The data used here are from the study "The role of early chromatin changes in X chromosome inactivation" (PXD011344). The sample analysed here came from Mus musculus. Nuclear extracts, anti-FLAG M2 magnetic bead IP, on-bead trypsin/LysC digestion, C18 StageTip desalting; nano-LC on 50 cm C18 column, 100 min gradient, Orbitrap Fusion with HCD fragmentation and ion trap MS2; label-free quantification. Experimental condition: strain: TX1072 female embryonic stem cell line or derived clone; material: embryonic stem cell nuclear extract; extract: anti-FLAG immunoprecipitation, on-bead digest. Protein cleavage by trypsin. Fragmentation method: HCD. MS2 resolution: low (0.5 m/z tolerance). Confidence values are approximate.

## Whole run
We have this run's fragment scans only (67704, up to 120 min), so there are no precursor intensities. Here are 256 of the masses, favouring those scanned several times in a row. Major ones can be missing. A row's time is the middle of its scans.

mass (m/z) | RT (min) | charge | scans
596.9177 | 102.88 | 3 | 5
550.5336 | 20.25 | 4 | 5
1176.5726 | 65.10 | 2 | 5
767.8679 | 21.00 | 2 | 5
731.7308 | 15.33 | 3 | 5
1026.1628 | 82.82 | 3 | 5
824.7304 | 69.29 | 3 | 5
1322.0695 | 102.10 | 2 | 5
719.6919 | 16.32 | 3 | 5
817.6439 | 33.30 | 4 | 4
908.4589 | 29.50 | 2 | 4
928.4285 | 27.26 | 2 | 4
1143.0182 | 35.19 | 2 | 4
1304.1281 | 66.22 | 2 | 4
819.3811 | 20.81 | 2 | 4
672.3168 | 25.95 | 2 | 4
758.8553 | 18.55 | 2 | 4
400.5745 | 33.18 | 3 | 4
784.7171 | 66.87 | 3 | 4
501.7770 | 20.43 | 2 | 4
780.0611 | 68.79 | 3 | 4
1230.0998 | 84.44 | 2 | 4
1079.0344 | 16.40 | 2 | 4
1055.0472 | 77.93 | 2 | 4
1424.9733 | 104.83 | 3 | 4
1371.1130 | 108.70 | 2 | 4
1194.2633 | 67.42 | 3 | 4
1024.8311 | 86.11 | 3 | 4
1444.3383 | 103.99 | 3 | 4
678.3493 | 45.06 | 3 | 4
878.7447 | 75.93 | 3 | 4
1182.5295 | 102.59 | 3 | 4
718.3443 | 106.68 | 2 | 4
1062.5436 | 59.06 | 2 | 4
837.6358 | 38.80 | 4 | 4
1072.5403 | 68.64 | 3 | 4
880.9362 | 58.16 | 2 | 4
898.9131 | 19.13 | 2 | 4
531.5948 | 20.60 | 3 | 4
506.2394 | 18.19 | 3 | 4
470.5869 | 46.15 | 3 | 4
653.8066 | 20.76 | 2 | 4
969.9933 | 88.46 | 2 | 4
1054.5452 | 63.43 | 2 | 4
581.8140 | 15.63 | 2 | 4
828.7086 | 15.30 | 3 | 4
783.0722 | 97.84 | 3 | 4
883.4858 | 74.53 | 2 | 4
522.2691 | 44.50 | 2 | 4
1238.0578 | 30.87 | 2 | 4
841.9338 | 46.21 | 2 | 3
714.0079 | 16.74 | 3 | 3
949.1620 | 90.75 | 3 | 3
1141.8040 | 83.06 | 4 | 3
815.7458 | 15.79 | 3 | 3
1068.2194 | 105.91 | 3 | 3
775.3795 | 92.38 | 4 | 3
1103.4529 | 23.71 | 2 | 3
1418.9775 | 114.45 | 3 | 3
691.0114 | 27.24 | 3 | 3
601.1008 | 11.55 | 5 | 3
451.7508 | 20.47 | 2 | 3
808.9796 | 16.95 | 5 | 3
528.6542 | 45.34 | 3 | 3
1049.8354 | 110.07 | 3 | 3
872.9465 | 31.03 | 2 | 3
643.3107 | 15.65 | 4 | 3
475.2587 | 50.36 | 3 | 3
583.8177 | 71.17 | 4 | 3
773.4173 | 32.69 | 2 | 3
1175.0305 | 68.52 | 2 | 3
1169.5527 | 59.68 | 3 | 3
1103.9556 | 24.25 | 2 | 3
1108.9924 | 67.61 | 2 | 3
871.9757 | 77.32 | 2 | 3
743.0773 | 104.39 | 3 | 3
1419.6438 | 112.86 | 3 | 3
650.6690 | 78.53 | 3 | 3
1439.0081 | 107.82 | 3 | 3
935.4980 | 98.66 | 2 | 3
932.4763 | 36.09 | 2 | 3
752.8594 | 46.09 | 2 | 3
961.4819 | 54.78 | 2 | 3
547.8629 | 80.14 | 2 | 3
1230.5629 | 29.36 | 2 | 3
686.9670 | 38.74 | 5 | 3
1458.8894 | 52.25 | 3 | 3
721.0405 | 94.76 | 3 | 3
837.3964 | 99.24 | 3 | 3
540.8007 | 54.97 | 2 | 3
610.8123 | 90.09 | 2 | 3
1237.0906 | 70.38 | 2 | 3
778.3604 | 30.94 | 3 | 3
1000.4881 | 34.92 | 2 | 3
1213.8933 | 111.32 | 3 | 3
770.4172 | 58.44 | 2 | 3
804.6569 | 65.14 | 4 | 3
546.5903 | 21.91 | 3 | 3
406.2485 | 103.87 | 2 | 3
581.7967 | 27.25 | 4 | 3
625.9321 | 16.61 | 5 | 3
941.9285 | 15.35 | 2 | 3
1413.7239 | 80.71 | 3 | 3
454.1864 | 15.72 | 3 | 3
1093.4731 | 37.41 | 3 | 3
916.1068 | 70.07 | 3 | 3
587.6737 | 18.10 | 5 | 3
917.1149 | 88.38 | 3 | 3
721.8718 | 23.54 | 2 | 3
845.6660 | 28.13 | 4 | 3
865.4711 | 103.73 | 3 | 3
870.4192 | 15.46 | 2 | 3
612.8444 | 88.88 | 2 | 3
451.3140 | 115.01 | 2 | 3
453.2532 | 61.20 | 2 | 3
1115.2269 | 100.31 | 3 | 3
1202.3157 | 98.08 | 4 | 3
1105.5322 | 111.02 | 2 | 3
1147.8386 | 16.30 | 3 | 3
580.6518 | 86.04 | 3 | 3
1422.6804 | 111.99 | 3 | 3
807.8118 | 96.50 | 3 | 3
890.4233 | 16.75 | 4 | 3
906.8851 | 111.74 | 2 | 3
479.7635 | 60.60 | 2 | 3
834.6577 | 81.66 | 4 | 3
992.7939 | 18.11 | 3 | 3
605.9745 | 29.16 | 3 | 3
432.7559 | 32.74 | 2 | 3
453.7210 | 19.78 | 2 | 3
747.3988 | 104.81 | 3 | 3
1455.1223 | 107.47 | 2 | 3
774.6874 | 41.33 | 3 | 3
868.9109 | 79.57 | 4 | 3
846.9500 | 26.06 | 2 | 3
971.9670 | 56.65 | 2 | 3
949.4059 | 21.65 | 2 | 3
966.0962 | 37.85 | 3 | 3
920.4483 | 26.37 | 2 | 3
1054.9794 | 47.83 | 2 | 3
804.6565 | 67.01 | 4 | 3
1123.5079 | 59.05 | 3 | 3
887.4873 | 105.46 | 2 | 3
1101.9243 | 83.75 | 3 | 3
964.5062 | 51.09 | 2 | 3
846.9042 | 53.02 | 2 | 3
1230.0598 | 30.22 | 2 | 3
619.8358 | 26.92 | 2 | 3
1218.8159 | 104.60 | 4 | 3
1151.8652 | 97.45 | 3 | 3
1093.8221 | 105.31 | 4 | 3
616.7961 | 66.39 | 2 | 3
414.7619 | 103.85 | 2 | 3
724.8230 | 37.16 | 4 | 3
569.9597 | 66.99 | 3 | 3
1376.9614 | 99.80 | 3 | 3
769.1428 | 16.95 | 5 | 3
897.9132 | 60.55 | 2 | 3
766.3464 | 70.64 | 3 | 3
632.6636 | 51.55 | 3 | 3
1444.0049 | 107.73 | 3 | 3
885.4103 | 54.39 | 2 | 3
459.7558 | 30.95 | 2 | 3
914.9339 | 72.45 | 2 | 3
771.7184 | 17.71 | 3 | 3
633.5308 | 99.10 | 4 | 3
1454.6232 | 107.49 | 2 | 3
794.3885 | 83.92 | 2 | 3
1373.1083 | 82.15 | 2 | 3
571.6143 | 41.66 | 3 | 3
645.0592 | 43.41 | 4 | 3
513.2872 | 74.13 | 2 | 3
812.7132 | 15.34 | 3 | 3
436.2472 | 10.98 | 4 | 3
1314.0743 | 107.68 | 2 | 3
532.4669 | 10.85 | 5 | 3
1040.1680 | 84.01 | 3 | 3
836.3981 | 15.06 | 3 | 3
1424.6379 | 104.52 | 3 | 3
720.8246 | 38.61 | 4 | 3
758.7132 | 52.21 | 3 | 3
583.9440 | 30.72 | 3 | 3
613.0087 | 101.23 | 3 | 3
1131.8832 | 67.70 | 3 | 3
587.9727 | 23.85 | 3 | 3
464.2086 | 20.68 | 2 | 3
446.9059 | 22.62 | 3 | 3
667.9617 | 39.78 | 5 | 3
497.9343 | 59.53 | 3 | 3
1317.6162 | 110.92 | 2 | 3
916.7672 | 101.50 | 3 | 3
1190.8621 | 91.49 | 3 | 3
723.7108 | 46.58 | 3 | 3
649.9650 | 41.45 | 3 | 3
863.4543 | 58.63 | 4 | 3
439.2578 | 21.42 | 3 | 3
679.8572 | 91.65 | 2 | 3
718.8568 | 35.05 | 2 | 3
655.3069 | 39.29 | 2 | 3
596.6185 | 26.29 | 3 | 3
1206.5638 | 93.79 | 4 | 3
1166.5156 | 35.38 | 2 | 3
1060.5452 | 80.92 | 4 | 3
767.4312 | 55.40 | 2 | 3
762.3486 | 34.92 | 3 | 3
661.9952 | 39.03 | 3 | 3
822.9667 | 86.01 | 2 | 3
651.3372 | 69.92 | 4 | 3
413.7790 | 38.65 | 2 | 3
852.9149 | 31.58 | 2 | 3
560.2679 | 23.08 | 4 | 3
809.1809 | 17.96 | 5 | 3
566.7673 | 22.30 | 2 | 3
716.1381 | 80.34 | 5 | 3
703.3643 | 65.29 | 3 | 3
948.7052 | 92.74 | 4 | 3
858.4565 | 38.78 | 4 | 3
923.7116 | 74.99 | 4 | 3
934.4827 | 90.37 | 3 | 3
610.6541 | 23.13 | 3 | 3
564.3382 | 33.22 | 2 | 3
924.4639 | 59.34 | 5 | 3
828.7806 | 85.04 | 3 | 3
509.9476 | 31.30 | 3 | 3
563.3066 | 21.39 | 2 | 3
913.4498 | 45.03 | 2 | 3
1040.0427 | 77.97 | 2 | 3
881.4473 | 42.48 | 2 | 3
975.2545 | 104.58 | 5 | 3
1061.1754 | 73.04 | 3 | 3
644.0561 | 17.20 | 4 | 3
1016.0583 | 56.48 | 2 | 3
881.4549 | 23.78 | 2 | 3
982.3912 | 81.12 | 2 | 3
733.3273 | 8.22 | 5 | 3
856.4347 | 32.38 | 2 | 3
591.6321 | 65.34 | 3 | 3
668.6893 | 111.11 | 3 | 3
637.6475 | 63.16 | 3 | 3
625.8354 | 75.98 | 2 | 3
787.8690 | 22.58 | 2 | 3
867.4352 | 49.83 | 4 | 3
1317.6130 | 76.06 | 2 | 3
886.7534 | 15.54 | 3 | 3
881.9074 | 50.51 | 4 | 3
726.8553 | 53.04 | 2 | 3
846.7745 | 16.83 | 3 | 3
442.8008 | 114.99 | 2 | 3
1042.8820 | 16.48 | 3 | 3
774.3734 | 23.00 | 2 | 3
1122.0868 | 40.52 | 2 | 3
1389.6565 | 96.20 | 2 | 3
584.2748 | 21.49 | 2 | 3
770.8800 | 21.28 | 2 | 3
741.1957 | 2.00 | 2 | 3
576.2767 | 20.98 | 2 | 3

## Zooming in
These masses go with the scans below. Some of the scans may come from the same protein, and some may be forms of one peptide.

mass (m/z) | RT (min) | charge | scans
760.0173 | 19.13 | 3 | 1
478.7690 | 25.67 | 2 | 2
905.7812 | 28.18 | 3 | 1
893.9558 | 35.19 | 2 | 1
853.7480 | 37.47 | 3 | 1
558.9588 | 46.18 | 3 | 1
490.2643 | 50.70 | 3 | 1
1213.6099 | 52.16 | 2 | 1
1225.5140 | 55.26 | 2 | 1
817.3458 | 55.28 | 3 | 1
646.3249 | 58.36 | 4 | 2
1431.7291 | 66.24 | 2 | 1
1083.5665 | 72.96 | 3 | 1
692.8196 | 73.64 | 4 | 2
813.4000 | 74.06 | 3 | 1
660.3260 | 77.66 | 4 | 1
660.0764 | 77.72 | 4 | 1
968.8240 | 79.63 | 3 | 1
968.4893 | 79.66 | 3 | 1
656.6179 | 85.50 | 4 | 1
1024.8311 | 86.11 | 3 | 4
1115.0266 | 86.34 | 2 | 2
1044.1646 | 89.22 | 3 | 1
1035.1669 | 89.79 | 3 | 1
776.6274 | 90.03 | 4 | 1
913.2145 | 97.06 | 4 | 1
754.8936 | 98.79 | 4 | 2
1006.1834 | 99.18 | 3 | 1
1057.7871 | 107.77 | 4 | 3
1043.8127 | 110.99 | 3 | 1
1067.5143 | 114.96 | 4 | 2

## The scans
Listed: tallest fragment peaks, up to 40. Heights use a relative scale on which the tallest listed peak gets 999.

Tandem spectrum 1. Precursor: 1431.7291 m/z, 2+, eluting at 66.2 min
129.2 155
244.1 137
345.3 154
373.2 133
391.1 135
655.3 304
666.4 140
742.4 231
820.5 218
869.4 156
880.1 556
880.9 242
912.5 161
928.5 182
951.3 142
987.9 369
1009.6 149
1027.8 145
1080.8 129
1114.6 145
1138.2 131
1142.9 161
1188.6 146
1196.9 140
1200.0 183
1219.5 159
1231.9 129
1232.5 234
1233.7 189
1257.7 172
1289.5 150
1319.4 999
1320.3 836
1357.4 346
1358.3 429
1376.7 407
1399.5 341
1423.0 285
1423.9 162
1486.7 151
Rank 1: TEAVSTTTNPFKVPQFSVGESPGGVTPK
Match confidence: 0.90
Peak assignments:
- 244.1: y2
- 345.3: y3
- 373.2: a4
- 655.3: y7
- 742.4: y8
- 928.5: y10
- 1009.6: y11-H2O
- 1114.6: y12
- 1231.9: y24²⁺
- 1376.7: b13
- 1423.0: precursor-H2O²⁺
- 1486.7: y15

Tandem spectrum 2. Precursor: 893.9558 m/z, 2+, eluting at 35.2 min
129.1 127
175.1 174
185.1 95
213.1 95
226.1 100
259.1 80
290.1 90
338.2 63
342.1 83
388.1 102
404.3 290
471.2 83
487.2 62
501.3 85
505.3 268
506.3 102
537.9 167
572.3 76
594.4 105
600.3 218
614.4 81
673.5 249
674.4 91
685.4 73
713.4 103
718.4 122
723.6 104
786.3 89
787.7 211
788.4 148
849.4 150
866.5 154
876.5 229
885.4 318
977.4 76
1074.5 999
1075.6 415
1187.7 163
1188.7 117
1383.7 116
Rank 1: LVEEELPKMQADAGTR
Match confidence: 0.99
Peak assignments:
- 175.1: y1
- 185.1: a2
- 213.1: b2
- 259.1: y2-NH3
- 342.1: b3
- 404.3: y4
- 471.2: b4
- 501.3: y5-H2O
- 537.9: y10²⁺
- 594.4: y11²⁺
- 600.3: b5
- 685.4: a6
- 713.4: b6
- 718.4: y7
- 723.6: y13²⁺
- 788.4: y14²⁺
- 849.4: y8
- 885.4: precursor-H2O²⁺
- 977.4: y9
- 1074.5: y10
- 1075.6: y10 M+1
- 1187.7: y11
- 1188.7: y11 M+1
- 1383.7: b12

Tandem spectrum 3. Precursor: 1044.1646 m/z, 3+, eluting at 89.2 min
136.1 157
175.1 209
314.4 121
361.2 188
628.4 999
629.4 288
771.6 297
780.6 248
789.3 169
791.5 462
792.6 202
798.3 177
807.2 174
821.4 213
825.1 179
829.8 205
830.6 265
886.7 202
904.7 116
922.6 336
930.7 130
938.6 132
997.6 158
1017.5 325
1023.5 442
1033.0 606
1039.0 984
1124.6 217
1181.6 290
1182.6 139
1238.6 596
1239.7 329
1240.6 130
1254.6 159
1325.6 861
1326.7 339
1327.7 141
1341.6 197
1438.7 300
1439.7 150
Rank 1: unassigned

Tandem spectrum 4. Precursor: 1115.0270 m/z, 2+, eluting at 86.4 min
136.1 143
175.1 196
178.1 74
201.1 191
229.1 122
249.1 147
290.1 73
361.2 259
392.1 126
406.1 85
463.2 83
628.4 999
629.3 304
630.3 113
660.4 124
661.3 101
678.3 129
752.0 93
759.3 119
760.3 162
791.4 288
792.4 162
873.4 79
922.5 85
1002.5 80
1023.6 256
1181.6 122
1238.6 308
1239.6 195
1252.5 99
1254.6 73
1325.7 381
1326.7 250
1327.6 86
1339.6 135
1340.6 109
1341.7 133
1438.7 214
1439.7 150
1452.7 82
Rank 1: DLYANN[Deamidated]VLSGGTTMYPGIADR
Match confidence: 0.20
Not ruled out: DLYAN[Deamidated]NVLSGGTTMYPGIADR (0.20); something unlisted (0.60)
Peak assignments, assuming the first:
- 136.1: imm Y
- 175.1: y1
- 201.1: a2
- 229.1: b2
- 290.1: y2
- 361.2: y3
- 392.1: b3
- 463.2: b4
- 628.4: y6
- 629.3: y6 M+1
- 791.4: b7 or y7
- 922.5: y8
- 1023.6: y9
- 1181.6: y11
- 1238.6: y12
- 1239.6: y12 M+1
- 1325.7: y13
- 1326.7: y13 M+1
- 1438.7: y14 or b14

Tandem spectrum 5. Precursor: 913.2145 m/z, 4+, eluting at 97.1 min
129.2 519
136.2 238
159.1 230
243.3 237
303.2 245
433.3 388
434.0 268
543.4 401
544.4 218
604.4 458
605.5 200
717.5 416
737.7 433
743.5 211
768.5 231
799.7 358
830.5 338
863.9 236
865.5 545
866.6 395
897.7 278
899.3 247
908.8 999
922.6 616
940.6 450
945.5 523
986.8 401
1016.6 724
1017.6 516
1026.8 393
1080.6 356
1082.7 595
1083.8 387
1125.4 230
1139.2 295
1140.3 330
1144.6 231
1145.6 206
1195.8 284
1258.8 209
Rank 1: CEDLECYVKEIDAAKENVILINKADLLTAEQR
Match confidence: 0.90
Peak assignments:
- 136.2: imm Y
- 303.2: y2
- 604.4: y5
- 605.5: y5 M+1
- 717.5: y6
- 737.7: y20³⁺
- 799.7: y14²⁺
- 830.5: y7
- 899.3: y24³⁺
- 908.8: precursor-H2O⁴⁺
- 945.5: y8
- 986.8: y26³⁺
- 1016.6: y9
- 1017.6: y9 M+1
- 1026.8: b18²⁺
- 1140.3: b20²⁺ or y30³⁺
- 1144.6: y10
- 1145.6: y10 M+1
- 1258.8: y11

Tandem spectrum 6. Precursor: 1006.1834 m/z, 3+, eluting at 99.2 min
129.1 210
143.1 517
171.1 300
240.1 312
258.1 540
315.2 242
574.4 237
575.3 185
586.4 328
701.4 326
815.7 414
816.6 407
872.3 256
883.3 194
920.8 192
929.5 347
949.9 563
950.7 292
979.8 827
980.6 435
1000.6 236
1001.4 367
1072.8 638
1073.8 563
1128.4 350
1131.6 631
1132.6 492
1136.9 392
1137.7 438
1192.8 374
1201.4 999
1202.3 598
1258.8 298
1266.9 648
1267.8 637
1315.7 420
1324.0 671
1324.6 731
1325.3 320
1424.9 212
Rank 1: GISLNMEQWSQLKEQISDIDDAVRKL
Match confidence: 0.99
Peak assignments:
- 143.1: a2
- 171.1: b2
- 240.1: b3-H2O
- 258.1: b3
- 586.4: y5
- 701.4: y6
- 815.7: y14²⁺
- 872.3: y15²⁺
- 920.8: y23³⁺
- 929.5: y8
- 979.8: y17²⁺
- 1000.6: precursor-H2O³⁺
- 1072.8: y18²⁺
- 1131.6: y10
- 1132.6: y10 M+1
- 1136.9: y19²⁺
- 1201.4: y20²⁺
- 1266.9: y21²⁺
- 1324.0: y22²⁺

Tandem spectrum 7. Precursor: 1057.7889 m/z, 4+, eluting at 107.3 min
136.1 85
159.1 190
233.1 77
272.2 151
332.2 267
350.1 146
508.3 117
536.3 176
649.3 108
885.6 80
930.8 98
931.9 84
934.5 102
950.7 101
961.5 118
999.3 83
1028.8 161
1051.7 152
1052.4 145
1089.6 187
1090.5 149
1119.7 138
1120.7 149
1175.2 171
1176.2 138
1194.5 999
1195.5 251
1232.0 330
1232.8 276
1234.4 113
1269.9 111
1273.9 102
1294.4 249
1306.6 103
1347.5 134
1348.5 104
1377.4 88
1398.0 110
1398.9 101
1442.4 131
Rank 1: YSVWIGGSILASLSTFQQMWISKQEYDESGPSIVHRK
Match confidence: 0.60
Not ruled out: YSVWIGGSILASLSTFQQM[Oxidation]WISKQEYDEAGPSIVHRK (0.25); something unlisted (0.15)
Peak assignments, assuming the first:
- 136.1: imm Y
- 159.1: imm W
- 233.1: b2-H2O
- 332.2: b3-H2O
- 350.1: b3
- 536.3: b4
- 649.3: b5
- 1051.7: y27³⁺
- 1175.2: y31³⁺
- 1232.0: y33³⁺
- 1234.4: b12
- 1273.9: y21²⁺
- 1398.0: y23²⁺

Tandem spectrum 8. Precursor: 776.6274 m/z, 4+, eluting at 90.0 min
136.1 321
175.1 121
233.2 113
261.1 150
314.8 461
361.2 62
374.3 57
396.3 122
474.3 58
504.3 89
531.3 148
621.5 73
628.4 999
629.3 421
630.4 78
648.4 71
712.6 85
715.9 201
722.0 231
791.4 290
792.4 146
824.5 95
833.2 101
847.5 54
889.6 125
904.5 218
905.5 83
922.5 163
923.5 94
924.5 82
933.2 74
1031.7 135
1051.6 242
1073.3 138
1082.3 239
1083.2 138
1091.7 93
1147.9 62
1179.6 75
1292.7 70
Rank 1: C[Dioxidation]DIDIRKDLYANNVLSGGTTMYPGIADR
Match confidence: 0.35
Not ruled out: something unlisted (0.65)
Peak assignments:
- 136.1: imm Y
- 175.1: y1
- 314.8: y6²⁺
- 361.2: y3
- 396.3: y7²⁺
- 474.3: y4
- 531.3: y5
- 628.4: y6
- 629.3: y6 M+1
- 791.4: y7
- 792.4: y7 M+1
- 824.5: b14-H2O²⁺
- 904.5: y8-H2O
- 905.5: y8-H2O M+1
- 922.5: y8
- 923.5: y8 M+1
- 1091.7: b20²⁺

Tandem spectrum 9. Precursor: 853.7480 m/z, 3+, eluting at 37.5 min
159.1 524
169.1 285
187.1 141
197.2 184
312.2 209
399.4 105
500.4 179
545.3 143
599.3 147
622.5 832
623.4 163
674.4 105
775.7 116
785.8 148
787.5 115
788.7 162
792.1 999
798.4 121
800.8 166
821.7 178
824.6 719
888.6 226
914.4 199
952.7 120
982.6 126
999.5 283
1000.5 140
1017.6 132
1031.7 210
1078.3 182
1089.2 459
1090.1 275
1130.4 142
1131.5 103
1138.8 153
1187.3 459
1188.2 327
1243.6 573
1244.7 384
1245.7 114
Rank 1: SVPVDSAEAQSGGMPEETLENGKVK
Match confidence: 0.99
Peak assignments:
- 159.1: a2
- 169.1: b2-H2O
- 187.1: b2
- 545.3: y5
- 622.5: y11²⁺
- 674.4: y6
- 787.5: y7
- 788.7: y15²⁺
- 792.1: y23³⁺
- 888.6: y8
- 952.7: y18²⁺
- 1017.6: y9
- 1031.7: y20²⁺
- 1089.2: y21²⁺
- 1138.8: y22²⁺
- 1187.3: y23²⁺
- 1243.6: y11
- 1244.7: y11 M+1

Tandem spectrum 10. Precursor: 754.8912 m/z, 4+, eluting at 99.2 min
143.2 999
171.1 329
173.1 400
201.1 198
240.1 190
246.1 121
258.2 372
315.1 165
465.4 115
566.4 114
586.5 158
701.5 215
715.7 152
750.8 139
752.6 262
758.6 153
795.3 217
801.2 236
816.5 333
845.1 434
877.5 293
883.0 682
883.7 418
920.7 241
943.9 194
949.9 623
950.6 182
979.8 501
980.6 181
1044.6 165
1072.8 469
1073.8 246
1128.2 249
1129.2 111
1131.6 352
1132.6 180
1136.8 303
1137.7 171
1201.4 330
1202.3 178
The same neutral mass as scan 6, at another charge and at about the same time. Shared peaks include scan 6's y5, y6, y10, y17²⁺, y18²⁺, y19²⁺, y20²⁺ and y23³⁺.
Rank 1: GISLNMEQWSQLKEQISDIDDAVRKL
Match confidence: 0.99
Peak assignments:
- 143.2: a2
- 171.1: b2
- 240.1: b3-H2O
- 258.2: b3
- 465.4: y8²⁺
- 566.4: y10²⁺
- 586.5: y5
- 701.5: y6
- 715.7: y18³⁺
- 758.6: b13²⁺
- 801.2: y20³⁺
- 816.5: y7
- 845.1: y21³⁺
- 883.0: y22³⁺
- 920.7: y23³⁺
- 949.9: y24³⁺
- 979.8: y17²⁺
- 1044.6: y9
- 1072.8: y18²⁺
- 1131.6: y10
- 1132.6: y10 M+1
- 1136.8: y19²⁺
- 1201.4: y20²⁺

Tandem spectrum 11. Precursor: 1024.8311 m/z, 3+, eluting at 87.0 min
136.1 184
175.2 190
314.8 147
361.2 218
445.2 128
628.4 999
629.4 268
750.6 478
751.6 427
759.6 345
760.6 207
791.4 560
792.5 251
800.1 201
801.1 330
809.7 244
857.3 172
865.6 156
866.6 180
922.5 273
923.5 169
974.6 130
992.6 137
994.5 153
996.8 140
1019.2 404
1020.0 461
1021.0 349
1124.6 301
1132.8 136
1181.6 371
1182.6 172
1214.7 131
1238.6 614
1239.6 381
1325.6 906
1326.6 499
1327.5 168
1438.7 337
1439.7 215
Rank 1: CDIDIRKDLYAN[Deamidated]NVLSGGTTMYPGIADR
Match confidence: 0.55
Not ruled out: CDIDIRKDLYANN[Deamidated]VLSGGTTMYPGIADR (0.35); something unlisted (0.10)
Peak assignments, assuming the first:
- 136.1: imm Y
- 175.2: y1
- 314.8: y6²⁺
- 361.2: y3
- 628.4: y6
- 629.4: y6 M+1
- 791.4: y7
- 792.5: y7 M+1
- 865.6: b15-H2O²⁺
- 922.5: y8
- 923.5: y8 M+1
- 1019.2: precursor-H2O³⁺
- 1124.6: y10
- 1132.8: b21-H2O²⁺
- 1181.6: y11
- 1182.6: y11 M+1
- 1238.6: y12
- 1239.6: y12 M+1
- 1325.6: y13
- 1326.6: y13 M+1
- 1438.7: y14
- 1439.7: y14 M+1

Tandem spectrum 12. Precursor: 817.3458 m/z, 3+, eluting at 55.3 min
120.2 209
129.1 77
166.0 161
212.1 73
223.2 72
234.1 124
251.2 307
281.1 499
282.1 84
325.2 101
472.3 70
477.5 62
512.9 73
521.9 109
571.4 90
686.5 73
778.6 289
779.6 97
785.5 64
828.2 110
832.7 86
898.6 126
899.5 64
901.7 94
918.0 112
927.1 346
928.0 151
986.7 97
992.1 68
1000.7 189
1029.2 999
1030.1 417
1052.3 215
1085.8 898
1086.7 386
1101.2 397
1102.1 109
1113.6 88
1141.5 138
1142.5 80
Rank 1: KDEKKEESEESDDDMGFGLFD
Match confidence: 0.90
Peak assignments:
- 120.2: imm F
- 251.2: b4²⁺
- 281.1: y2
- 686.5: b18³⁺
- 832.7: b14²⁺
- 898.6: b15²⁺
- 918.0: b16-H2O²⁺
- 927.1: b16²⁺
- 1000.7: b17²⁺
- 1029.2: b18²⁺
- 1085.8: b19²⁺

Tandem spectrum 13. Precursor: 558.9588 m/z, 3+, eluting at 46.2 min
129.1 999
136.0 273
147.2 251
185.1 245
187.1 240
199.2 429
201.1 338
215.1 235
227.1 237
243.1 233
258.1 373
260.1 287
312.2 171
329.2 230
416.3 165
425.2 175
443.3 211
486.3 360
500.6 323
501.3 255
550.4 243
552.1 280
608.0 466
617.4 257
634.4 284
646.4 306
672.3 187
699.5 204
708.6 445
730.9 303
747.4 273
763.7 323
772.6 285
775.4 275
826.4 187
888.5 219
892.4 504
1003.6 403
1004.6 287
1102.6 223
Rank 1: MQEALVDLELEKEK
Match confidence: 0.99
Peak assignments:
- 129.1: y1-H2O
- 147.2: y1
- 243.1: b2-NH3
- 258.1: y2-H2O
- 260.1: b2
- 552.1: y9²⁺
- 646.4: y5
- 672.3: b6
- 699.5: y12-H2O²⁺
- 708.6: y12²⁺
- 772.6: y13²⁺
- 775.4: y6
- 888.5: y7
- 1003.6: y8
- 1004.6: y8 M+1
- 1102.6: y9

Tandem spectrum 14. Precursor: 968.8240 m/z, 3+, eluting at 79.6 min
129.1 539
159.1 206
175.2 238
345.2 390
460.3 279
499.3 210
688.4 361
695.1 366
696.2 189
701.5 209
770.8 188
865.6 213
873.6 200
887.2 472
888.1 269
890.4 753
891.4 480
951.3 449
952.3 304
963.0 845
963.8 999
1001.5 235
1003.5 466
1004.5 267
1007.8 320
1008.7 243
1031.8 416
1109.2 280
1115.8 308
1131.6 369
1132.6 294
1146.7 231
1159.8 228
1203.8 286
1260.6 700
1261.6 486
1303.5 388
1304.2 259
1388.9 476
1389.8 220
Rank 1: KGISLNMEQWSQLKEQISDIDDAVR with an M+1 precursor
Match confidence: 0.60
Not ruled out: KGISLNMEQWSQLKEQ[Deamidated]ISDIDDAVR (0.20); KGISLNMEQWSQ[Deamidated]LKEQISDIDDAVR (0.05); something unlisted (0.15)
Peak assignments, assuming the first:
- 159.1: imm W
- 175.2: y1
- 345.2: y3
- 460.3: y4
- 499.3: b5
- 688.4: y6
- 695.1: y12²⁺
- 873.6: b8
- 887.2: b15²⁺
- 890.4: y8
- 891.4: y8 M+1
- 951.3: b16²⁺
- 1001.5: b9
- 1003.5: y9
- 1004.5: y9 M+1
- 1007.8: b17²⁺
- 1131.6: y10
- 1132.6: y10 M+1
- 1260.6: y11
- 1261.6: y11 M+1
- 1303.5: y22²⁺

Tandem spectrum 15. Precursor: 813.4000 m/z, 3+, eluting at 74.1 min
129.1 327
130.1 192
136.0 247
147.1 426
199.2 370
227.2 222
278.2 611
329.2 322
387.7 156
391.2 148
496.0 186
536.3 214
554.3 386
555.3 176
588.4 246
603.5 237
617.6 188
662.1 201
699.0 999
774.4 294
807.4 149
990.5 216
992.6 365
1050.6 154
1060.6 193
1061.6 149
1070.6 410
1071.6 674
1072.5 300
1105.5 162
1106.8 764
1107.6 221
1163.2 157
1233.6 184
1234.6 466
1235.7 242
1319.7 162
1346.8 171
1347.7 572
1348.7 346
Rank 1: ILIDIREYWMDSEGEMKPGR
Match confidence: 0.90
Peak assignments:
- 136.0: imm Y
- 199.2: a2
- 227.2: b2
- 329.2: y3
- 387.7: y7²⁺
- 496.0: y9²⁺
- 588.4: y5
- 662.1: y16³⁺
- 774.4: y7
- 807.4: precursor-H2O³⁺
- 990.5: y9
- 992.6: y16²⁺
- 1105.5: y10
- 1106.8: y18²⁺
- 1163.2: y19²⁺

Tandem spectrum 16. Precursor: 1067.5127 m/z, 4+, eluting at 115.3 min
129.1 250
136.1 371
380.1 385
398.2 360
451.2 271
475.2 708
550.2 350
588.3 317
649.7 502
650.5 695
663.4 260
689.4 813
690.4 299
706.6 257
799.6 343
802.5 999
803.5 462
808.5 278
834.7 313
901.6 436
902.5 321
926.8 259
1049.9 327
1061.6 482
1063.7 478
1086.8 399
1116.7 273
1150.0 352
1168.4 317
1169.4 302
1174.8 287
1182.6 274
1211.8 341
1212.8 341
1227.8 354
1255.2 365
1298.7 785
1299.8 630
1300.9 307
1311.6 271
Rank 1: LCYVALDFENEM[Oxidation]ATAASSSSLEKSYELPDGQVITIGNER
Match confidence: 0.90
Peak assignments:
- 136.1: imm Y
- 380.1: b3
- 451.2: a4 or y8²⁺
- 475.2: y4
- 550.2: b5
- 588.3: y5
- 663.4: b6
- 689.4: y6
- 690.4: y6 M+1
- 706.6: y13²⁺
- 802.5: y7
- 803.5: y7 M+1
- 901.6: y8
- 902.5: y8 M+1
- 1086.8: y10
- 1168.4: b10 or y21²⁺
- 1174.8: b22²⁺
- 1211.8: y22²⁺
- 1255.2: y23²⁺
- 1298.7: y12
- 1299.8: y12 M+1

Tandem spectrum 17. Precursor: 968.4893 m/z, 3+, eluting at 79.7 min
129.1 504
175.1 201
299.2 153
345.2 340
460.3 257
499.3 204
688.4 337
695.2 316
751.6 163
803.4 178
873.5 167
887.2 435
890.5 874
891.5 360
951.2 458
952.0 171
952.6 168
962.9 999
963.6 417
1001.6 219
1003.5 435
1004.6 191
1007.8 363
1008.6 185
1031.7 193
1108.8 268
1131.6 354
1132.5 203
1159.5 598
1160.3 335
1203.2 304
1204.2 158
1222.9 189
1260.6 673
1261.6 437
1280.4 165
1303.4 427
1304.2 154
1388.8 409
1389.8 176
Rank 1: KGISLNMEQWSQLKEQISDIDDAVR
Match confidence: 0.99
Peak assignments:
- 175.1: y1
- 299.2: b3
- 345.2: y3
- 460.3: y4
- 499.3: b5
- 688.4: y6
- 695.2: y12²⁺
- 751.6: y13²⁺
- 803.4: y7
- 873.5: b8
- 887.2: b15²⁺
- 890.5: y8
- 891.5: y8 M+1
- 951.2: b16²⁺
- 962.9: precursor-H2O³⁺
- 1001.6: b9
- 1003.5: y9
- 1004.6: y9 M+1
- 1007.8: b17²⁺
- 1108.8: b19²⁺
- 1131.6: y10
- 1132.5: y10 M+1
- 1203.2: y20²⁺
- 1222.9: b21²⁺
- 1260.6: y11
- 1261.6: y11 M+1
- 1280.4: b22²⁺
- 1303.4: y22²⁺

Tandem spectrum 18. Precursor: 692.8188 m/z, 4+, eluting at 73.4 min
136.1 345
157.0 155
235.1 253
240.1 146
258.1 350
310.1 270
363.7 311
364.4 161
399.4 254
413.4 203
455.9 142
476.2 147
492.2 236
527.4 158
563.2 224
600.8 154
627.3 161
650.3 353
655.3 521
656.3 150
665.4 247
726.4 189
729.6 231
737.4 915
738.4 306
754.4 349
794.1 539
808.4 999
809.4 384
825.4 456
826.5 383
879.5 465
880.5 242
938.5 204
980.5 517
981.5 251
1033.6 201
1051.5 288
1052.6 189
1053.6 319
Rank 1: EKLC[Dioxidation]YVALDFENEMATAASSSSLEK
Match confidence: 0.70
Not ruled out: EKLCYVALDFENEM[Dioxidation]ATAASSSSLEK (0.10); something unlisted (0.20)
Peak assignments, assuming the first:
- 136.1: imm Y
- 240.1: b2-H2O
- 258.1: b2
- 476.2: y4
- 563.2: y5
- 650.3: y6
- 729.6: b12²⁺
- 737.4: y7
- 738.4: y7 M+1
- 794.1: b13²⁺
- 808.4: y8
- 809.4: y8 M+1
- 879.5: y9
- 880.5: y9 M+1
- 980.5: y10
- 981.5: y10 M+1
- 1033.6: y11-H2O
- 1051.5: y11
- 1052.6: y11 M+1

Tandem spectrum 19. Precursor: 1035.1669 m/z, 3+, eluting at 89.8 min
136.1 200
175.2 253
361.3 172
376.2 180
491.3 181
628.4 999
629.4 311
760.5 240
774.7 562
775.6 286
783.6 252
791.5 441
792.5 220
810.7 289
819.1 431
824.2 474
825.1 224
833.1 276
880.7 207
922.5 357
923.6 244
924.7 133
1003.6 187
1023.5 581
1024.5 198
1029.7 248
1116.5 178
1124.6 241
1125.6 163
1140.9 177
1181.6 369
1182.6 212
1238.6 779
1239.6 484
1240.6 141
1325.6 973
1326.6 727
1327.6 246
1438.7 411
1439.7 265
Rank 1: C[Dioxidation]DIDIRKDLYANNVLSGGTTMYPGIADR
Match confidence: 0.30
Not ruled out: something unlisted (0.70)
Peak assignments:
- 136.1: imm Y
- 175.2: y1
- 361.3: y3
- 628.4: y6
- 629.4: y6 M+1
- 760.5: y15-H2O²⁺
- 791.5: y7
- 792.5: y7 M+1
- 922.5: y8
- 923.6: y8 M+1
- 1023.5: y9
- 1024.5: y9 M+1
- 1124.6: y10
- 1125.6: y10 M+1
- 1181.6: y11
- 1182.6: y11 M+1
- 1238.6: y12
- 1239.6: y12 M+1
- 1325.6: y13
- 1326.6: y13 M+1
- 1438.7: y14
- 1439.7: y14 M+1

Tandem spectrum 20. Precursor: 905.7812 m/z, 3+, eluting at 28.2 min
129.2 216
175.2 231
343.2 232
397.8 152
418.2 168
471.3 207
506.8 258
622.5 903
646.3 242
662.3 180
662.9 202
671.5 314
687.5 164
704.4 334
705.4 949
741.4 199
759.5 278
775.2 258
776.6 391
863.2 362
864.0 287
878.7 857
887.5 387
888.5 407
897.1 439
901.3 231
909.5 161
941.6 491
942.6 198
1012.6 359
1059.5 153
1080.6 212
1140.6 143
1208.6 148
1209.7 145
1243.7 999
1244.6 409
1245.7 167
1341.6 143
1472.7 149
Against scan 9, this peptide measures about 156.10 Da heavier. The peaks in common include that scan's y8, y11 and y11²⁺. Shifted by that mass: scan 9's b2 to 343.2 (b3 here).
Rank 1: RSVPVDSAEAQSGGMPEETLENGKVK
Match confidence: 0.90
Peak assignments:
- 129.2: a1 or y1-H2O
- 343.2: b3
- 471.3: b9²⁺
- 506.8: b10²⁺
- 622.5: y11²⁺
- 662.3: b14-H2O²⁺
- 671.5: b14²⁺
- 741.4: b7
- 759.5: y22³⁺
- 776.6: b16-H2O²⁺
- 888.5: y8
- 941.6: b9
- 942.6: b9 M+1
- 1012.6: b10
- 1140.6: b11
- 1243.7: y11
- 1244.6: y11 M+1
- 1341.6: b14
- 1472.7: b15

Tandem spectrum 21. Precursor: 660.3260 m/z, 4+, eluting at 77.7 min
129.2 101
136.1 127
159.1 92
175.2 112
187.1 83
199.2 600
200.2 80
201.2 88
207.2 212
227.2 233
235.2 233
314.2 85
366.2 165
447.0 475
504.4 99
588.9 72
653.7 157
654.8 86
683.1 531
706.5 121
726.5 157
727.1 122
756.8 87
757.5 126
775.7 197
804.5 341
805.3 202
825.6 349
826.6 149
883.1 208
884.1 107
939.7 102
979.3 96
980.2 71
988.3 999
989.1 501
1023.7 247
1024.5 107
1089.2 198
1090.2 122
Rank 1: LLSFMAPIDHTAMSDDARTELFR with an M+1 precursor
Match confidence: 0.99
Peak assignments:
- 175.2: y1
- 199.2: a2
- 227.2: b2
- 314.2: b3
- 447.0: y7²⁺
- 504.4: y8²⁺
- 588.9: y15³⁺
- 683.1: y18³⁺
- 706.5: y12²⁺
- 726.5: y19³⁺
- 756.8: y13²⁺
- 775.7: y20³⁺
- 804.5: y21³⁺
- 825.6: y14²⁺
- 883.1: y15²⁺
- 939.7: y16²⁺
- 988.3: y17²⁺
- 1023.7: y18²⁺
- 1089.2: y19²⁺

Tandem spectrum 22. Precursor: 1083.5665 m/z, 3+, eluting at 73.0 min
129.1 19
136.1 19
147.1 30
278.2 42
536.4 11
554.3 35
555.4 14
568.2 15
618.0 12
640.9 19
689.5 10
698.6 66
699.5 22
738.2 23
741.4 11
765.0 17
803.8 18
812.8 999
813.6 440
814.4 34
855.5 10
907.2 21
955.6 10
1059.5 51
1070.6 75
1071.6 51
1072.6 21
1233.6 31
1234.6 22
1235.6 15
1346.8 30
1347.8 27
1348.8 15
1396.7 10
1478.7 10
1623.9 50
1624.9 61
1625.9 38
Rank 1: YSVHSIDTAATSTTPPGSPPPPPPLPEPPVLK with an M+1 precursor
Match confidence: 0.90
Peak assignments:
- 147.1: y1
- 738.2: y14²⁺
- 907.2: y18²⁺
- 1233.6: b12
- 1234.6: b12 M+1

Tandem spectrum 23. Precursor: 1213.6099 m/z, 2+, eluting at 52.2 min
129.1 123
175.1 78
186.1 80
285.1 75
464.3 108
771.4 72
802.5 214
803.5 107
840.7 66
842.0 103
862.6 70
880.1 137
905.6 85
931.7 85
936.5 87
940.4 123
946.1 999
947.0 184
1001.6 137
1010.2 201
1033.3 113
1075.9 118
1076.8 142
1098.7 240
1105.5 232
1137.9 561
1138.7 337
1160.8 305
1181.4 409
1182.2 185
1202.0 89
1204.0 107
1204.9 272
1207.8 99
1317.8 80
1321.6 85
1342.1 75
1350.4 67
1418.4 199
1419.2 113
Rank 1: TENGLKQM[Oxidation]SFSLAAEPIQGPYK with an M+1 precursor
Match confidence: 0.60
Not ruled out: something unlisted (0.40)
Peak assignments:
- 129.1: y1-H2O
- 464.3: y4
- 771.4: b7
- 802.5: y7
- 803.5: y7 M+1
- 931.7: y8
- 1010.2: b19²⁺
- 1204.0: precursor-H2O²⁺

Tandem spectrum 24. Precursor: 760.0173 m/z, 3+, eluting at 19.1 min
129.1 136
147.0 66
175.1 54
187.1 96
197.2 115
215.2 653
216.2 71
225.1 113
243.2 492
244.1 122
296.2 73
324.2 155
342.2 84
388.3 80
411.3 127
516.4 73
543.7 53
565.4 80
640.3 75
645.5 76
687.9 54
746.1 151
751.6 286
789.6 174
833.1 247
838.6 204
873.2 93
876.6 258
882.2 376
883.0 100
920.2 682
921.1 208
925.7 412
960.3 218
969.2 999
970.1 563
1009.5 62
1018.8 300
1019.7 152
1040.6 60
Rank 1: ELVSSSSSGSDS[Phospho]DSEVEKKLK
Match confidence: 0.30
Not ruled out: ELVSSSSSGS[Phospho]DSDSEVEKKLK (0.30); ELVSSSSSGSDSDS[Phospho]EVEKKLK (0.20); ELVSSSSS[Phospho]GSDSDSEVEKKLK (0.15)
Peak assignments, assuming the first:
- 147.0: y1
- 215.2: a2 or b4²⁺
- 243.2: b2
- 342.2: b3
- 516.4: y4
- 746.1: y14-H3PO4²⁺
- 751.6: y13²⁺
- 789.6: y15-H3PO4²⁺
- 833.1: b17-H3PO4²⁺ or y16-H3PO4²⁺
- 838.6: y15²⁺
- 873.2: y7
- 882.2: y16²⁺ or b17²⁺
- 920.2: y18-H3PO4²⁺
- 925.7: y17²⁺
- 960.3: y8
- 969.2: y18²⁺ or y19-H3PO4²⁺
- 1018.8: y19²⁺

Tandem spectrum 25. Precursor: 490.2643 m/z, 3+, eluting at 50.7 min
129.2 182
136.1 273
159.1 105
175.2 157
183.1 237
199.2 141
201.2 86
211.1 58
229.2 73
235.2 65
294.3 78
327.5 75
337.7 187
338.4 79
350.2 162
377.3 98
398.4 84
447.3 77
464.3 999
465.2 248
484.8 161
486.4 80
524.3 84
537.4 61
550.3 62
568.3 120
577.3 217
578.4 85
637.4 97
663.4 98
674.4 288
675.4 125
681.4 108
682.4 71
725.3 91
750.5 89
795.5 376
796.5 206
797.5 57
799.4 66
Rank 1: VLHMSLNPISMAR
Match confidence: 0.99
Peak assignments:
- 175.2: y1
- 229.2: y2-NH3
- 337.7: y6²⁺
- 350.2: b3
- 377.3: y3
- 398.4: b7²⁺
- 464.3: y4
- 465.2: y4 M+1
- 550.3: b5-H2O
- 568.3: b5
- 577.3: y5
- 578.4: y5 M+1
- 663.4: b6-H2O
- 674.4: y6
- 675.4: y6 M+1
- 681.4: b6
- 795.5: b7
- 796.5: b7 M+1

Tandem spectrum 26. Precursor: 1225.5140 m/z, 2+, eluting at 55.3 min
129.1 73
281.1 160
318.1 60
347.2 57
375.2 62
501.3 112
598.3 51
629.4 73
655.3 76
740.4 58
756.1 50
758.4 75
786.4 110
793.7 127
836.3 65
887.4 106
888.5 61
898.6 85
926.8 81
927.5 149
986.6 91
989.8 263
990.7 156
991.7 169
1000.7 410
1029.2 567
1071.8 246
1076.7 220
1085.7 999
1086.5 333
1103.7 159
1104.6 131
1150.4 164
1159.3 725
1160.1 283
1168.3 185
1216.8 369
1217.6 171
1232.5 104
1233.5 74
Same neutral mass as scan 12, at another charge and at about the same time. Shared peaks include scan 12's b15²⁺, b17²⁺, b18²⁺, b19²⁺ and y2.
Rank 1: KDEKKEESEESDDDMGFGLFD
Match confidence: 0.99
Peak assignments:
- 281.1: y2
- 501.3: b4
- 598.3: y5
- 629.4: b5
- 655.3: y6
- 740.4: b6-H2O
- 758.4: b6
- 786.4: y7
- 887.4: b7
- 888.5: b7 M+1
- 898.6: b15²⁺
- 1000.7: b17²⁺
- 1029.2: b18²⁺
- 1085.7: b19²⁺
- 1086.5: b9-NH3
- 1103.7: b9 or y19²⁺
- 1159.3: b20²⁺
- 1216.8: precursor-H2O²⁺
- 1232.5: b10
- 1233.5: b10 M+1

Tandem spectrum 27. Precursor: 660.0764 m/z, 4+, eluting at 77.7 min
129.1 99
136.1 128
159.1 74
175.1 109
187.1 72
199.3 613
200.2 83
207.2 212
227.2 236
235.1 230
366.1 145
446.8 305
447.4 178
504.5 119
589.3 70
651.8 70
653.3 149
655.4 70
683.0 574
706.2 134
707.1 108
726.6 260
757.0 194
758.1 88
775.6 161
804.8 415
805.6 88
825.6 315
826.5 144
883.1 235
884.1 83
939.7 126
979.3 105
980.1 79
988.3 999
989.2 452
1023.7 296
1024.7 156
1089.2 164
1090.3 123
Rank 1: LLSFMAPIDHTAMSDDARTELFR
Match confidence: 0.99
Peak assignments:
- 175.1: y1
- 199.3: a2
- 227.2: b2
- 446.8: y7²⁺
- 504.5: y8²⁺
- 589.3: y15³⁺
- 683.0: y18³⁺
- 706.2: y12²⁺ or b13-H2O²⁺
- 726.6: y19³⁺
- 757.0: y13²⁺
- 775.6: y20³⁺
- 804.8: y21³⁺
- 825.6: y14²⁺
- 883.1: y15²⁺
- 939.7: y16²⁺
- 988.3: y17²⁺
- 1023.7: y18²⁺
- 1089.2: y19²⁺

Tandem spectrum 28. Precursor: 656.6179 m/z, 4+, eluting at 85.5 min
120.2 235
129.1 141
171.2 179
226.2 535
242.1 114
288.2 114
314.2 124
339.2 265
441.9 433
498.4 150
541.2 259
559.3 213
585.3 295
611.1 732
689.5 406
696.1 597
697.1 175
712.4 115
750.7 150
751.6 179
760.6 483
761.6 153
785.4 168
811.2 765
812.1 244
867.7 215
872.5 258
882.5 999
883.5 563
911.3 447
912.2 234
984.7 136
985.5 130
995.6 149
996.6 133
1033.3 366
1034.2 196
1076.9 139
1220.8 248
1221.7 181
Rank 1: IGFGPSPFSLTEGLPKIPSISTHIK
Match confidence: 0.99
Peak assignments:
- 129.1: y1-H2O
- 171.2: b2
- 242.1: y2-H2O
- 441.9: y8²⁺
- 498.4: y4
- 541.2: b6-H2O or y15³⁺
- 559.3: b6
- 585.3: y5
- 611.1: y11²⁺
- 689.5: y19³⁺
- 696.1: y13²⁺
- 750.7: y21³⁺ or b15²⁺
- 760.6: y14²⁺
- 785.4: y7
- 811.2: y15²⁺
- 867.7: y16²⁺
- 872.5: b9-H2O
- 882.5: y8
- 883.5: y8 M+1
- 911.3: y17²⁺
- 984.7: y18²⁺
- 995.6: y9
- 1033.3: y19²⁺
- 1076.9: y20²⁺
- 1220.8: y11
- 1221.7: y11 M+1

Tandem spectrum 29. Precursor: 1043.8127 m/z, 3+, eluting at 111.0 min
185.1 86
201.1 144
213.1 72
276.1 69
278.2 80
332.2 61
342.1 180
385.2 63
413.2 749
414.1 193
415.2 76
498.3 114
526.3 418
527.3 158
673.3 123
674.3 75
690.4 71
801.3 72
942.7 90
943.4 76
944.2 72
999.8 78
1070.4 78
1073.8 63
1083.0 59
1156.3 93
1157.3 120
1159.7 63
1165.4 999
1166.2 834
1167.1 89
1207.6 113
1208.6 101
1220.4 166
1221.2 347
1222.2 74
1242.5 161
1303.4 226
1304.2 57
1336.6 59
Rank 1: no peptide assigned

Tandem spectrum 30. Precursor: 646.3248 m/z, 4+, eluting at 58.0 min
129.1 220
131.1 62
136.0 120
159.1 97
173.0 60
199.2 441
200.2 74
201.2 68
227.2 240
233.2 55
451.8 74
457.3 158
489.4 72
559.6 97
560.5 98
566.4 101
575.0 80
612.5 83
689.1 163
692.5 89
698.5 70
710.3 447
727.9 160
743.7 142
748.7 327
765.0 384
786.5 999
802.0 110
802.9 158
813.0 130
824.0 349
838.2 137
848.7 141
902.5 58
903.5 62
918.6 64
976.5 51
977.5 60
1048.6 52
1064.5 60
Relative to scan 15, the neutral mass is about 144.09 Da heavier. Shared peaks include scan 15's b2. Moved by the same mass, divided by the ion's charge: that scan's y16²⁺ to 1064.5 (y17²⁺ here), y16³⁺ to 710.3 (y17³⁺ here).
Rank 1: ILIDIREYWM[Oxidation]DSEGEMKPGRK
Match confidence: 0.85
Not ruled out: something unlisted (0.15)
Peak assignments:
- 129.1: y1-H2O
- 136.0: imm Y
- 159.1: imm W
- 199.2: a2
- 227.2: b2
- 451.8: y8²⁺
- 457.3: y4
- 559.6: y10²⁺
- 698.5: y6-H2O
- 710.3: y17³⁺
- 748.7: y18³⁺
- 786.5: y19³⁺
- 813.0: b20³⁺
- 824.0: y20³⁺
- 902.5: y8
- 1064.5: y17²⁺

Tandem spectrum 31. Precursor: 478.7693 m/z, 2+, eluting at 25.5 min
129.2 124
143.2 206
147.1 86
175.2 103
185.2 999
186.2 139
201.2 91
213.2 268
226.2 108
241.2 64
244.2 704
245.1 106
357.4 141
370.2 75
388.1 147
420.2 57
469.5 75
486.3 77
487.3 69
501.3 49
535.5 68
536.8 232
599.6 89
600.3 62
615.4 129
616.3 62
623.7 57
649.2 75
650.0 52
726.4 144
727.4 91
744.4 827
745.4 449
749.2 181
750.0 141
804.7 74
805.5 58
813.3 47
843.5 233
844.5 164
Relative to scan 2, the neutral mass is about 830.37 Da lighter. The peaks in common include that scan's b2 and b5. Shifted by that mass: that scan's y9 to 147.1 (y1 here), y10 to 244.2 (y2 here), y11 to 357.4 (y3 here).
Rank 1: LVEEELPK
Match confidence: 0.99
Peak assignments:
- 129.2: y1-H2O
- 147.1: y1
- 185.2: a2
- 213.2: b2
- 226.2: y2-H2O
- 244.2: y2
- 357.4: y3
- 486.3: y4
- 600.3: b5
- 615.4: y5
- 616.3: y5 M+1
- 726.4: y6-H2O
- 744.4: y6
- 745.4: y6 M+1
- 843.5: y7
- 844.5: y7 M+1

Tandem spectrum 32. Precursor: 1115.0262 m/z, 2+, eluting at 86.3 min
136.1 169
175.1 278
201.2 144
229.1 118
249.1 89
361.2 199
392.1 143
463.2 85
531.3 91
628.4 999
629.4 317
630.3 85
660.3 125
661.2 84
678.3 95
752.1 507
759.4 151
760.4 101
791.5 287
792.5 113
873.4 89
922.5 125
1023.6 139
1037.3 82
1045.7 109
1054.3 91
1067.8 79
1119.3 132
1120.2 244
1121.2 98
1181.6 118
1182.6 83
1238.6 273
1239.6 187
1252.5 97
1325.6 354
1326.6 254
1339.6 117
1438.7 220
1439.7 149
Rank 1: DLYANN[Deamidated]VLSGGTTMYPGIADR
Match confidence: 0.20
Not ruled out: DLYAN[Deamidated]NVLSGGTTMYPGIADR (0.20); something unlisted (0.60)
Peak assignments, assuming the first:
- 136.1: imm Y
- 175.1: y1
- 201.2: a2
- 229.1: b2
- 361.2: y3
- 392.1: b3
- 463.2: b4
- 531.3: y5
- 628.4: y6
- 629.4: y6 M+1
- 791.5: y7 or b7
- 922.5: y8
- 1023.6: y9
- 1181.6: y11
- 1182.6: y11 M+1
- 1238.6: y12
- 1239.6: y12 M+1
- 1325.6: y13
- 1326.6: y13 M+1
- 1438.7: y14 or b14

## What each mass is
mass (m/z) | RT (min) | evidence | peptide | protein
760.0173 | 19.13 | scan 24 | ELVSSSSSGSDS[Phospho]DSEVEKKLK (site uncertain) | Sub1
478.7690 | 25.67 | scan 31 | LVEEELPK | Hirip3
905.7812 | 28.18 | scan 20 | RSVPVDSAEAQSGGMPEETLENGKVK | Ddx18
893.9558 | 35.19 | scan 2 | LVEEELPKMQADAGTR | Hirip3
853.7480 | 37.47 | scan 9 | SVPVDSAEAQSGGMPEETLENGKVK | Ddx18
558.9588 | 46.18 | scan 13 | MQEALVDLELEKEK | Mad1l1
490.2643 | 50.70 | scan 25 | VLHMSLNPISMAR | Mad1l1
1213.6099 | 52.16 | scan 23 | TENGLKQM[Oxidation]SFSLAAEPIQGPYK with an M+1 precursor (uncertain) | Mug1 (or a close relative), if the peptide is right
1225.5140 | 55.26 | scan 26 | KDEKKEESEESDDDMGFGLFD | Rplp2
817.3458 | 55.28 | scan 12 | KDEKKEESEESDDDMGFGLFD | Rplp2
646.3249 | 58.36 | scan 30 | ILIDIREYWM[Oxidation]DSEGEMKPGRK | Sub1
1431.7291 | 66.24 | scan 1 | TEAVSTTTNPFKVPQFSVGESPGGVTPK | Gtse1
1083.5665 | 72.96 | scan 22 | YSVHSIDTAATSTTPPGSPPPPPPLPEPPVLK with an M+1 precursor | Dido1
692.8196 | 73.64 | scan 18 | EKLC[Dioxidation]YVALDFENEMATAASSSSLEK (site uncertain) | Actc1 (or a close relative)
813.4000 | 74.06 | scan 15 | ILIDIREYWMDSEGEMKPGR | Sub1
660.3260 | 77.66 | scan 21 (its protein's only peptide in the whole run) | LLSFMAPIDHTAMSDDARTELFR with an M+1 precursor | Aatf (rests on one peptide)
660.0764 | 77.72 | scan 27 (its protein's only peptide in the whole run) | LLSFMAPIDHTAMSDDARTELFR | Aatf (rests on one peptide)
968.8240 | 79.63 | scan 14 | KGISLNMEQWSQLKEQISDIDDAVR with an M+1 precursor (modification uncertain) | Sub1
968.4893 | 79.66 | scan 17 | KGISLNMEQWSQLKEQISDIDDAVR | Sub1
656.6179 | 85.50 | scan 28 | IGFGPSPFSLTEGLPKIPSISTHIK | Nefh
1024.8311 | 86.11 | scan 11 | CDIDIRKDLYAN[Deamidated]NVLSGGTTMYPGIADR (uncertain) | Actc1 (or a close relative)
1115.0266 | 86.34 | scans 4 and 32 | DLYANN[Deamidated]VLSGGTTMYPGIADR (only a guess) | Actc1 (or a close relative), if the peptide is right
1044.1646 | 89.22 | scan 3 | not assigned | -
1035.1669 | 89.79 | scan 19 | C[Dioxidation]DIDIRKDLYANNVLSGGTTMYPGIADR (only a guess) | Actc1 (or a close relative), if the peptide is right
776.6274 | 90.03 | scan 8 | C[Dioxidation]DIDIRKDLYANNVLSGGTTMYPGIADR (only a guess) | Actc1 (or a close relative), if the peptide is right
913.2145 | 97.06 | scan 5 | CEDLECYVKEIDAAKENVILINKADLLTAEQR | Lsg1
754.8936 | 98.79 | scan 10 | GISLNMEQWSQLKEQISDIDDAVRKL | Sub1
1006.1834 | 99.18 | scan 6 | GISLNMEQWSQLKEQISDIDDAVRKL | Sub1
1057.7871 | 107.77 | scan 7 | YSVWIGGSILASLSTFQQMWISKQEYDESGPSIVHRK (uncertain) | Actb (or a close relative), if the peptide is right
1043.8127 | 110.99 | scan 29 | not assigned | -
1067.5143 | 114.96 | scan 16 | LCYVALDFENEM[Oxidation]ATAASSSSLEKSYELPDGQVITIGNER | Actc1 (or a close relative)

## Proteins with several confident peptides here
- Scans 2 and 31: 2 peptides of HIRA-interacting protein 3 (Hirip3, Q8BLH7). These scans cover residues 53-68 of its 601 residues.
- Scans 6, 10, 14, 15, 17, 24 and 30: 5 peptides of Activated RNA polymerase II transcriptional coactivator p15 (Sub1, P11031). These scans cover residues 6-26 and 81-127 of its 127 residues.
- Scans 9 and 20: 2 peptides of ATP-dependent RNA helicase DDX18 (Ddx18, Q8K363). These scans cover residues 59-84 of its 660 residues.
- Scans 11, 16 and 18: 3 peptides of Actin, alpha cardiac muscle 1 (Actc1, P68033). These scans cover residues 216-256 and 287-314 of its 377 residues. Each could also come from a close relative. Scans 4, 8, 19 and 32 may belong here too.
- Scans 13 and 25: 2 peptides of Mitotic spindle assembly checkpoint protein MAD1 (Mad1l1, Q9WTX8). These scans cover residues 296-309 and 542-554 of its 717 residues.